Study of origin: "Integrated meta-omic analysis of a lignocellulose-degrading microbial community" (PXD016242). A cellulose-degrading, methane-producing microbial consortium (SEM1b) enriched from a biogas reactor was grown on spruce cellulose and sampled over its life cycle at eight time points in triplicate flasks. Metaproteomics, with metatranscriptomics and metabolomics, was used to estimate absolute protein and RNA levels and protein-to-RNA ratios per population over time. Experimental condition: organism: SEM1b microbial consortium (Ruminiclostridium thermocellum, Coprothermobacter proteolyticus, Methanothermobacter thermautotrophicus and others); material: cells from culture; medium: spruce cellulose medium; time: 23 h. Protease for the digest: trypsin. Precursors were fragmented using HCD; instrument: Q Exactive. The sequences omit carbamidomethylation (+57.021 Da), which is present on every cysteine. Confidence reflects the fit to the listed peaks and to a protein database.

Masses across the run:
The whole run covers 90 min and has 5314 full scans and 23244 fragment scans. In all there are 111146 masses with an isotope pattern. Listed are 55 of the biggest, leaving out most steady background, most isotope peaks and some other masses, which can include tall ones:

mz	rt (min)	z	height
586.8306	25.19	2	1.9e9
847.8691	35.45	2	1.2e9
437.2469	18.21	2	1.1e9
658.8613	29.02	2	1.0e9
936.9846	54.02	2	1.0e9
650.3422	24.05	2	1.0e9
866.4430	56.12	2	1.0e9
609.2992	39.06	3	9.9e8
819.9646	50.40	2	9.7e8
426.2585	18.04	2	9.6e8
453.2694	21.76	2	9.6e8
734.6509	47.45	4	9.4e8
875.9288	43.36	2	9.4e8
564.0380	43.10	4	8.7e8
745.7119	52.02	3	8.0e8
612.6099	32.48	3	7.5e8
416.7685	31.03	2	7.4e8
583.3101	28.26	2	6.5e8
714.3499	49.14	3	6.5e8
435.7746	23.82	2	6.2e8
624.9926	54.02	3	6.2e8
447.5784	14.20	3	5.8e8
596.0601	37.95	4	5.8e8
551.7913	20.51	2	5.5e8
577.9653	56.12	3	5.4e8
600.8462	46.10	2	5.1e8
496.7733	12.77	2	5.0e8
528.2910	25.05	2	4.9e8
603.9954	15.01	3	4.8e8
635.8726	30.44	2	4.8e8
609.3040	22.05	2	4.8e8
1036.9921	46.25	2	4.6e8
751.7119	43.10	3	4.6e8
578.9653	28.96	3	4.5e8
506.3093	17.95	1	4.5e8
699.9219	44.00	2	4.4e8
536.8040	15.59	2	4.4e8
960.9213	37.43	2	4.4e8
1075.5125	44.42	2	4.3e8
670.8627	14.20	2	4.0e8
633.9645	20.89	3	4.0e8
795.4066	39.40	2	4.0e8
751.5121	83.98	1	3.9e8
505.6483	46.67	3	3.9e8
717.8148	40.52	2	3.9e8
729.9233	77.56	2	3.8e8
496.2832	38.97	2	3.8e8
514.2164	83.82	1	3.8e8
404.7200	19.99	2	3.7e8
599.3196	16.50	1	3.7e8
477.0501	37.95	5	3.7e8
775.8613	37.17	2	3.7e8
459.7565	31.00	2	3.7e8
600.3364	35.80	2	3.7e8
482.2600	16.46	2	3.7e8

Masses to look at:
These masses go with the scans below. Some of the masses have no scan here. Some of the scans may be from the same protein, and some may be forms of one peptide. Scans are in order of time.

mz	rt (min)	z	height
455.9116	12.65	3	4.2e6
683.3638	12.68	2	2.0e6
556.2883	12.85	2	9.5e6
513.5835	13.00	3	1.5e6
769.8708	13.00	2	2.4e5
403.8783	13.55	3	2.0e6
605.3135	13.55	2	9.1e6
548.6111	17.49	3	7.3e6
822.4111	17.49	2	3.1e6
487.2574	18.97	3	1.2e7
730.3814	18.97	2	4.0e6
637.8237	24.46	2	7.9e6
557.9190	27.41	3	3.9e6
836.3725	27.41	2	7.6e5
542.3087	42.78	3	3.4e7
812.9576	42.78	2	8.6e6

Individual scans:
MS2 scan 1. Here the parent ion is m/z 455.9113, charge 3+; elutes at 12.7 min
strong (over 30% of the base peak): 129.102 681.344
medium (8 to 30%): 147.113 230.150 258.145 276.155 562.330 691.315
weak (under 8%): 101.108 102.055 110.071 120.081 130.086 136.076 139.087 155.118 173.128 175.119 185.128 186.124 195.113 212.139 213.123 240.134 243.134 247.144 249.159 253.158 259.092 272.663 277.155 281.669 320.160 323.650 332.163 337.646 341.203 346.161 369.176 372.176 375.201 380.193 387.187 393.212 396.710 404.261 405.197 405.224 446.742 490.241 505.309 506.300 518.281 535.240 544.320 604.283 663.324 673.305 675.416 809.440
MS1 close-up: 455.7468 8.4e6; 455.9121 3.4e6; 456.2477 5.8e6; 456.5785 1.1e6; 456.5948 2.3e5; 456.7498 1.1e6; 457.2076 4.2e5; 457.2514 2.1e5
Rank 1: FRGENSIGTTKR
Conf.: 0.90
Peak identities:
562.330,y5
691.315,b6
175.119,y1
663.324,a6
673.305,b6-H2O
604.283,b5
281.669,y5 2+
404.261,y3
544.320,y5-H2O
505.309,y4
102.055,imm(E)
337.646,b6-NH3 2+
675.416,y6
120.081,imm(F)
272.663,y5-H2O 2+
490.241,b4
346.161,b6 2+
101.108,imm(K)
253.158,y4 2+
Likely interfering peptide: TKYLEEK (2+, m/z 455.75): y1 147.113, b2 230.150, y2 276.155, b3 393.212, y3 405.197, b4 506.300, y4 518.281, y5 681.344, y6 809.440

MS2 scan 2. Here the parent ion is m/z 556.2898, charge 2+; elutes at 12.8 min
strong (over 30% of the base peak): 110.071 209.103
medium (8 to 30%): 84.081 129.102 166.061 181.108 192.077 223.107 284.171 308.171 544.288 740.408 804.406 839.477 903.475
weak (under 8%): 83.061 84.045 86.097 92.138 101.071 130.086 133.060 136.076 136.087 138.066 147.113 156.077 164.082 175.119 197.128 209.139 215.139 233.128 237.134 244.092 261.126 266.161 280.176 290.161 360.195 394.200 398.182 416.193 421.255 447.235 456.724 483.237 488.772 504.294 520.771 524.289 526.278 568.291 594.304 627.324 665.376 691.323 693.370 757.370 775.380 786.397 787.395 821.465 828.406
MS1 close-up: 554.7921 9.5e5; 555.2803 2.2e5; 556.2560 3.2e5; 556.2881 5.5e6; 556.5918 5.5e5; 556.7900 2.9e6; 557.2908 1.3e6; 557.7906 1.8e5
Rank 1: AHVIM(+15.99)PYHK
Conf.: 0.99
Peak identities:
209.103,b2
110.071,imm(H)
308.171,b3
181.108,a2
544.288,y4
284.171,y2
839.477,y7-CH4SO
903.475,y7
84.081,imm(K-NH3)
129.102,y1-H2O
804.406,y6
740.408,y6-CH4SO
266.161,y2-H2O
147.113,y1
520.771,y8 2+
209.139,int HV-CO
237.134,int HV
130.086,y1-NH3
627.324,y5-CH4SO
568.291,b5
421.255,b4
691.323,y5
86.097,imm(L/I)
524.289,parent-CH4SO 2+
398.182,int PYH
488.772,y8-CH4SO 2+
136.076,imm(Y)
290.161,b3-H2O
526.278,y4-H2O
360.195,int VIM(+15.99)
504.294,b5-CH4SO
483.237,b8 2+
828.406,b7
280.176,a3
447.235,y3
261.126,int IM(+15.99)

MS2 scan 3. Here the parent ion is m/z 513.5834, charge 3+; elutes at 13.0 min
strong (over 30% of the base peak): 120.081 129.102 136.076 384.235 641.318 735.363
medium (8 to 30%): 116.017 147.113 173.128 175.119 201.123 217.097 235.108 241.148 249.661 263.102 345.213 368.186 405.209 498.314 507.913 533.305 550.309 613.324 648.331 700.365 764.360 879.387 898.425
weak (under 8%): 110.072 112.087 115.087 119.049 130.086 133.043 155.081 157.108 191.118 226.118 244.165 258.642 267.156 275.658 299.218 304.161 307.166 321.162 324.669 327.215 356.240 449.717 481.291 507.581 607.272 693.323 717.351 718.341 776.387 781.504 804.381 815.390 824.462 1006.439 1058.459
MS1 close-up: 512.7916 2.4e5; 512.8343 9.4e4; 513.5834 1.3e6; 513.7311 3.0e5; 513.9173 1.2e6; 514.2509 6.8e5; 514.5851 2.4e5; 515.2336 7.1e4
Rank 1: RGIGPCYSDKTER
Conf.: 0.99
Peak identities:
136.076,imm(Y)
384.235,b4
735.363,y6
641.318,b6
175.119,y1
533.305,y4
405.209,y3
648.331,y5
898.425,y7
613.324,a6
507.913,parent-NH3 3+
241.148,b5 2+
368.186,y6 2+
267.156,y4 2+
327.215,b3
507.581,parent-H2O 3+
776.387,a7
1006.439,b9
449.717,y7 2+
133.043,imm(C(cam))
258.642,y4-NH3 2+
1058.459,y8
804.381,b7
299.218,a3
324.669,y5 2+
155.081,int GP
304.161,y2
481.291,b5
356.240,a4
717.351,y6-H2O
321.162,b6 2+
112.087,imm(R-NH3)
718.341,y6-NH3
157.108,y1-H2O
Likely interfering peptide: FDASNM(+15.99)PTK (2+, m/z 513.73): y1 147.113, b2 263.102, y3 345.213, y6 693.323, y7 764.360, y8 879.387

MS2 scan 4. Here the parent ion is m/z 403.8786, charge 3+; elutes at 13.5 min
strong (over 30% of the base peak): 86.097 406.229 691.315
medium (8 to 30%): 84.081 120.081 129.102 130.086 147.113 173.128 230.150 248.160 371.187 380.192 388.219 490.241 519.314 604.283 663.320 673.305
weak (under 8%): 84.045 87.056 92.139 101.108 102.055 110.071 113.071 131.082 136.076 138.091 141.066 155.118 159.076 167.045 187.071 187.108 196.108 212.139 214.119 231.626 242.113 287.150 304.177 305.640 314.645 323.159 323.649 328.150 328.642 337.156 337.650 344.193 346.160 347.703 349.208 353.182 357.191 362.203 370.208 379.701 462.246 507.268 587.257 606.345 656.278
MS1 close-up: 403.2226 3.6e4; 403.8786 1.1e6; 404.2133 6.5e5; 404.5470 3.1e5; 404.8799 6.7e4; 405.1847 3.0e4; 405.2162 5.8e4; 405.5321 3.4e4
Compared with scan 1, the neutral mass is about 156.10 Da lighter. The peaks in common include that scan's b4, b5, b6 and b6 2+. Moved by the same mass: that scan's y3 to 248.160 (y2 here), y4 to 349.208 (y3 here), y5 to 406.229 (y4 here), y6 to 519.314 (y5 here).
Rank 1: FRGENSIGTTK
Conf.: 0.99
Peak identities:
86.097,imm(L/I)
406.229,y4
691.315,b6
129.102,y1-H2O
248.160,y2
388.219,y4-H2O
147.113,y1
84.081,imm(K-NH3)
673.305,b6-H2O
663.320,a6
604.283,b5
120.081,imm(F)
130.086,y1-NH3
490.241,b4
519.314,y5
230.150,y2-H2O
287.150,b2-NH3
87.056,imm(N)
337.156,b6-H2O 2+
349.208,y3
346.160,b6 2+
304.177,b2
84.045,imm(E-H2O)
159.076,int GT
462.246,a4
337.650,b6-NH3 2+
141.066,int GT-H2O
606.345,y6
187.071,int GE
102.055,imm(E)
131.082,int GT-CO
101.108,imm(K)
587.257,b5-NH3

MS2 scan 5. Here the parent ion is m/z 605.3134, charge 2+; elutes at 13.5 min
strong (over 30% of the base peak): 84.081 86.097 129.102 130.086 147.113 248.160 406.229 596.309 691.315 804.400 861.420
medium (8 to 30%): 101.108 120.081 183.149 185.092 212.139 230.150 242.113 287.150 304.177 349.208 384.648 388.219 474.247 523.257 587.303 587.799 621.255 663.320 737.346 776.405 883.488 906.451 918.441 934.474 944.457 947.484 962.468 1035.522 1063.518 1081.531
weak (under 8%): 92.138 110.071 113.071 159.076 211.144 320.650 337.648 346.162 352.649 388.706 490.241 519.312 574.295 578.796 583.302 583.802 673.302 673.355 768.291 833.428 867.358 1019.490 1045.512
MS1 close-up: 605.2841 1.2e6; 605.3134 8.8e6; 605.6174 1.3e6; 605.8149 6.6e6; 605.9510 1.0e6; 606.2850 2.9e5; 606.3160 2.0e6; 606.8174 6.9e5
Same neutral mass as scan 4, at another charge and at about the same time. Recurring here: scan 4's b4, b6, b6 2+, y1, y2, y3, y4 and y5.
Rank 1: FRGENSIGTTK
Conf.: 0.99
Peak identities:
129.102,y1-H2O
147.113,y1
248.160,y2
84.081,imm(K-NH3)
596.309,parent-H2O 2+
130.086,y1-NH3
86.097,imm(L/I)
861.420,b8
406.229,y4
691.315,b6
804.400,b7
230.150,y2-H2O
776.405,a7
962.468,b9
934.474,a9
120.081,imm(F)
944.457,b9-H2O
1063.518,b10
287.150,b2-NH3
349.208,y3
906.451,y9
388.219,y4-H2O
304.177,b2
1035.522,a10
523.257,b10-H2O 2+
101.108,imm(K)
663.320,a6
673.302,b6-H2O
1045.512,b10-H2O
833.428,a8
490.241,b4
519.312,y5
159.076,int GT
337.648,b6-NH3 2+
346.162,b6 2+

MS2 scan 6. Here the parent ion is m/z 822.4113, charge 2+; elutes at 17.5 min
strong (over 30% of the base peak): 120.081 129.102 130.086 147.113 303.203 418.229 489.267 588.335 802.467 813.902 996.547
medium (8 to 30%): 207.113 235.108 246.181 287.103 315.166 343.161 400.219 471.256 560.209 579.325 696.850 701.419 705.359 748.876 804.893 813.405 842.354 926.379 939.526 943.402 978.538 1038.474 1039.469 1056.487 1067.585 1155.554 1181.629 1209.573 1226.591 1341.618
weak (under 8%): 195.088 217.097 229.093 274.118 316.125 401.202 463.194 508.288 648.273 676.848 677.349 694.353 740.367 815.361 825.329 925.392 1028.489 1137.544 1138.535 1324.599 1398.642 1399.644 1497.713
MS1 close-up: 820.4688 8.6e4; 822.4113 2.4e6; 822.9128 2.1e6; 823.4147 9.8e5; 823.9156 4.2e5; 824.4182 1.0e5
Rank 1: FSGGNNAGHTIVAN(+0.98)GVK
Conf.: 0.99
Peak identities:
303.203,y3
418.229,y4
147.113,y1
489.267,y5
129.102,y1-H2O
996.547,y10
588.335,y6
813.902,parent-NH3 2+
120.081,imm(F)
130.086,y1-NH3
802.467,y8
1155.554,b12
1226.591,b13
705.359,y15 2+
246.181,y2
943.402,b10
813.405,parent-H2O 2+
1067.585,y11
939.526,y9
1056.487,b11
748.876,y16 2+
842.354,b9
701.419,y7
1341.618,b14
207.113,a2
1039.469,b11-NH3
235.108,b2
1038.474,b11-H2O
696.850,y15-NH3 2+
978.538,y10-H2O
560.209,b6-NH3
1181.629,y12
926.379,b10-NH3
400.219,y4-H2O
343.161,int VAN(+0.98)G
1209.573,b13-NH3
925.392,b10-H2O
1399.644,b15 iso1
1398.642,b15
401.202,y4-NH3
1138.535,b12-NH3
229.093,int NN
217.097,b2-H2O
1324.599,b14-NH3
825.329,b9-NH3
648.273,b7
1497.713,b16
463.194,b5
274.118,b3-H2O
1028.489,a11
1137.544,b12-H2O
677.349,y14 2+ iso1
195.088,int GH
316.125,int SGGN
676.848,y14 2+

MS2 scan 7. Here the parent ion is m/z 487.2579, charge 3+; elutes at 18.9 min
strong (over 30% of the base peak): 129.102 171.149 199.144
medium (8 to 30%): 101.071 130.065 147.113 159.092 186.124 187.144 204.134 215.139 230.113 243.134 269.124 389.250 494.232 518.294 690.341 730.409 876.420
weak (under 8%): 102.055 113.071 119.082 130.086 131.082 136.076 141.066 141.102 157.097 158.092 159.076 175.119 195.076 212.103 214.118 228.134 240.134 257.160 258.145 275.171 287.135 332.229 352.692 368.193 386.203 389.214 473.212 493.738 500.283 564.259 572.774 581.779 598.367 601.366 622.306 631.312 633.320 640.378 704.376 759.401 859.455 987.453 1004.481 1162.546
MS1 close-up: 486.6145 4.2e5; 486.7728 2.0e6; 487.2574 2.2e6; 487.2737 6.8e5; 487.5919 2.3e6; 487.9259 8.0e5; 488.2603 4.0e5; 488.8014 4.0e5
Rank 1: VVVGTQWGDEGKGK
Conf.: 0.99
Peak identities:
171.149,a2
199.144,b2
129.102,y1-H2O
876.420,y8
690.341,y7
204.134,y2
159.092,imm(W)
101.071,imm(Q)
518.294,y5
186.124,y2-H2O
494.232,y9-NH3 2+
269.124,int GTQ-H2O
389.250,y4
230.113,int TQ
147.113,y1
581.779,y11 2+
141.066,int GT-H2O
157.097,int VG
631.312,y12 2+
240.134,int VGT-H2O
130.086,y1-NH3
493.738,y9-H2O 2+
987.453,y9-NH3
212.103,int TQ-H2O
633.320,y6
287.135,int GTQ
159.076,int GT
258.145,int VGT
102.055,imm(E)
500.283,y5-H2O
622.306,y12-H2O 2+
1162.546,y11
332.229,y3
131.082,int GT-CO
1004.481,y9
572.774,y11-H2O 2+
386.203,int VGTQ
473.212,int GTQW

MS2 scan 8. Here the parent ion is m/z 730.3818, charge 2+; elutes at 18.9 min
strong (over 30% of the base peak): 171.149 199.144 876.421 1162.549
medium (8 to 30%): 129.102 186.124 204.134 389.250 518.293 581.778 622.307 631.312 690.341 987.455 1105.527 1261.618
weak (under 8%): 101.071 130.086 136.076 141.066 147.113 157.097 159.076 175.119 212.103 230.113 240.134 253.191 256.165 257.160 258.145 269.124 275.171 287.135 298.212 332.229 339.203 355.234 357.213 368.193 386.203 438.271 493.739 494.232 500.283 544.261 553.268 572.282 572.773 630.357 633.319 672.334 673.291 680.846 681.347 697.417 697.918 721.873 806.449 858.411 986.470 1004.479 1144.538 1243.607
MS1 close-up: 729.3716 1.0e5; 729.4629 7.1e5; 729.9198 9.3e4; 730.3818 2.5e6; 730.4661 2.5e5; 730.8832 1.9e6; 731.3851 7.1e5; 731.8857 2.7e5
The same neutral mass as scan 7, at another charge and at about the same time. The peaks in common include scan 7's y5, y6, y7, y8, y9, y11, y11 2+ and y12 2+.
Rank 1: VVVGTQWGDEGKGK
Conf.: 0.99
Peak identities:
199.144,b2
171.149,a2
1162.549,y11
876.421,y8
690.341,y7
1261.618,y12
129.102,y1-H2O
631.312,y12 2+
204.134,y2
518.293,y5
389.250,y4
1105.527,y10
186.124,y2-H2O
622.307,y12-H2O 2+
581.778,y11 2+
987.455,y9-NH3
1004.479,y9
298.212,b3
230.113,int TQ
101.071,imm(Q)
269.124,int GTQ-H2O
240.134,int VGT-H2O
1144.538,y11-H2O
147.113,y1
633.319,y6
494.232,y9-NH3 2+
157.097,int VG
1243.607,y12-H2O
386.203,int VGTQ
500.283,y5-H2O
258.145,int VGT
256.165,int VVG
287.135,int GTQ
572.773,y11-H2O 2+
212.103,int TQ-H2O
332.229,y3
681.347,y13 2+ iso1
357.213,int VVGT
544.261,y10-H2O 2+
355.234,b4
553.268,y10 2+
141.066,int GT-H2O
680.846,y13 2+
493.739,y9-H2O 2+
159.076,int GT
130.086,y1-NH3
672.334,y7-H2O
986.470,y9-H2O
438.271,b5-H2O
721.873,parent-NH3 2+
858.411,y8-H2O

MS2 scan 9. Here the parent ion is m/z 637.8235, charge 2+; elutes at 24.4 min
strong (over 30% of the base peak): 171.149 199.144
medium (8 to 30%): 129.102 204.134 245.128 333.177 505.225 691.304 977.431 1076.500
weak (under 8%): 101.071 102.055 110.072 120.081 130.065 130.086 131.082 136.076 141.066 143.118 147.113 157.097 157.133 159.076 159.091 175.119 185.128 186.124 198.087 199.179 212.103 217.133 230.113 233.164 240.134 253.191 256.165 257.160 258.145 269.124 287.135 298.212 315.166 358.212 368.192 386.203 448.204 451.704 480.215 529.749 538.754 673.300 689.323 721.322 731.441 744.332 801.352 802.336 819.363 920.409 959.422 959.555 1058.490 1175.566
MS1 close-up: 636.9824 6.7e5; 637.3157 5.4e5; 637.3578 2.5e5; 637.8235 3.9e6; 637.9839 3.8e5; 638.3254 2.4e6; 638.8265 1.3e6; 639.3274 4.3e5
Relative to scan 8, the neutral mass is about 185.12 Da lighter. Shared peaks include that scan's b2, b3, y1 and y2. Moved by the same mass: that scan's y5 to 333.177 (y3 here), y6 to 448.204 (y4 here), y7 to 505.225 (y5 here), y8 to 691.304 (y6 here), y9 to 819.363 (y7 here).
Rank 1: VVVGTQWGDEGK
Conf.: 0.99
Peak identities:
171.149,a2
199.144,b2
977.431,y9
1076.500,y10
691.304,y6
505.225,y5
129.102,y1-H2O
204.134,y2
333.177,y3
920.409,y8
147.113,y1
802.336,y7-NH3
315.166,y3-H2O
819.363,y7
529.749,y10-H2O 2+
1058.490,y10-H2O
101.071,imm(Q)
959.422,y9-H2O
269.124,int GTQ-H2O
157.097,int VG
448.204,y4
230.113,int TQ
480.215,y9-H2O 2+
130.086,y1-NH3
298.212,b3
212.103,int TQ-H2O
240.134,int VGT-H2O
102.055,imm(E)
258.145,int VGT
287.135,int GTQ
186.124,y2-H2O
256.165,int VVG
159.076,int GT
801.352,y7-H2O
451.704,y8-H2O 2+
141.066,int GT-H2O
1175.566,y11
386.203,int VGTQ
159.091,imm(W)
673.300,y6-H2O
538.754,y10 2+
131.082,int GT-CO

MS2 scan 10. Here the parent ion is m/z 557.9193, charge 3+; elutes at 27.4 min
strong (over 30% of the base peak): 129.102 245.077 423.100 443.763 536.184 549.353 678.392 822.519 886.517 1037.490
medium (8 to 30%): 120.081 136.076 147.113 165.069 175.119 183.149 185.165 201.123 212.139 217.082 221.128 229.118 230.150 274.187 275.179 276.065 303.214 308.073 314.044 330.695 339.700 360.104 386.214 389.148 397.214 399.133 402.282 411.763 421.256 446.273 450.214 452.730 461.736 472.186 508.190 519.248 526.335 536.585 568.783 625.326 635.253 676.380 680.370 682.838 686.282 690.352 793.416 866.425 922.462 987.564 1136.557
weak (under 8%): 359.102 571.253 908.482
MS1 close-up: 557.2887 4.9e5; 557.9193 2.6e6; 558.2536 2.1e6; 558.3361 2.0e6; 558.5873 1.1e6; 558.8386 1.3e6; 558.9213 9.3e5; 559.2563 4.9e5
Rank 1: M(+15.99)CDLVDEDEFVRK
Conf.: 0.99
Peak identities:
129.102,y1-H2O
1037.490,y8
549.353,y4
423.100,b3
678.392,y5
536.184,b4
793.416,y6
120.081,imm(F)
330.695,y5-H2O 2+
519.248,y8 2+
402.282,y3
308.073,b2
303.214,y2
922.462,y7
568.783,y9 2+
389.148,int CDL
147.113,y1
452.730,y7-H2O 2+
536.585,parent-CH4SO 3+
625.326,y10 2+
397.214,y6 2+
275.179,y4 2+
1136.557,y9
472.186,b4-CH4SO
461.736,y7 2+
360.104,int DED
682.838,y11 2+
339.700,y5 2+
508.190,a4
686.282,b6-CH4SO
635.253,b5
359.102,b3-CH4SO
571.253,b5-CH4SO

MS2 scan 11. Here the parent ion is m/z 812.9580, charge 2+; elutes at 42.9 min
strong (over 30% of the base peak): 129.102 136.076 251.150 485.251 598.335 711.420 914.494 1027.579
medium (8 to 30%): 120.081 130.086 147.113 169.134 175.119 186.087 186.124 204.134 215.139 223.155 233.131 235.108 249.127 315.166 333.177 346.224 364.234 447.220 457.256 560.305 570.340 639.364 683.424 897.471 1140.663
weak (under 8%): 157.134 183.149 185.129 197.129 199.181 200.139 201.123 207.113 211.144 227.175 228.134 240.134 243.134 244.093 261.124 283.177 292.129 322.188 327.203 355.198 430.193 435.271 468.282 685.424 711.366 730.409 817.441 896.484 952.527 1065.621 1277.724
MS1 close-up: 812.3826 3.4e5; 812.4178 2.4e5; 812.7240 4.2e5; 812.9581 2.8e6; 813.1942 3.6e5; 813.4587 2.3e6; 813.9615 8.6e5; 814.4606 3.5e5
Rank 1: YALHLIPSGILNEGK
Conf.: 0.99
Peak identities:
914.494,y9
598.335,b5
129.102,y1-H2O
485.251,b4
251.150,int LH
711.420,b6
1027.579,y10
136.076,imm(Y)
570.340,a5
364.234,int LHL
204.134,y2
457.256,a4
447.220,y4
147.113,y1
1140.663,y11
235.108,b2
223.155,int LH-CO
560.305,y5
315.166,y3-H2O
130.086,y1-NH3
186.124,y2-H2O
639.364,y12 2+
897.471,y9-NH3
333.177,y3
683.424,a6
157.134,int AL-CO
207.113,a2
199.181,int LI-CO
183.149,int IP-CO
228.134,int LN
355.198,int IPSG
468.282,int PSGIL
322.188,int ALH
896.484,y9-H2O
244.093,int NE
730.409,y7
817.441,y8
211.144,int IP
185.129,int AL
435.271,int ALHL
1277.724,y12
952.527,b9
200.139,int LN-CO
430.193,y4-NH3
227.175,int LI

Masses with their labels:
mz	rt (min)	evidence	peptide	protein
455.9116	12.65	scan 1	FRGENSIGTTKR	purA
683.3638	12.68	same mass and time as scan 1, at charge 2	FRGENSIGTTKR	purA
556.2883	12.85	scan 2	AHVIM(+15.99)PYHK	purA
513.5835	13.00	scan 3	RGIGPCYSDKTER	purA
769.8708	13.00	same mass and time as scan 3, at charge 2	RGIGPCYSDKTER	purA
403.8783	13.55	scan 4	FRGENSIGTTK	purA
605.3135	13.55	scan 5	FRGENSIGTTK	purA
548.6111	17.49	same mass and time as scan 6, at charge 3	FSGGNNAGHTIVAN(+0.98)GVK	purA
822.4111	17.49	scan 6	FSGGNNAGHTIVAN(+0.98)GVK	purA
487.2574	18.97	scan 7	VVVGTQWGDEGKGK	purA
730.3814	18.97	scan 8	VVVGTQWGDEGKGK	purA
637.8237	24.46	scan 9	VVVGTQWGDEGK	purA
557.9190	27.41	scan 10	M(+15.99)CDLVDEDEFVRK	purA
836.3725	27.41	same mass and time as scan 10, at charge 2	M(+15.99)CDLVDEDEFVRK	purA
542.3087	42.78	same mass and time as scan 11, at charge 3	YALHLIPSGILNEGK	purA
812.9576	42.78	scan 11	YALHLIPSGILNEGK	purA

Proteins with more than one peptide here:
- Scans 1, 2, 3, 4, 5, 6, 7, 8, 9, 10 and 11: 9 peptides of Adenylosuccinate synthetase (purA, A3DK09, Acetivibrio thermocellus). These scans cover residues 5-18, 33-64, 102-110, 119-142 and 147-159 of its 424 residues.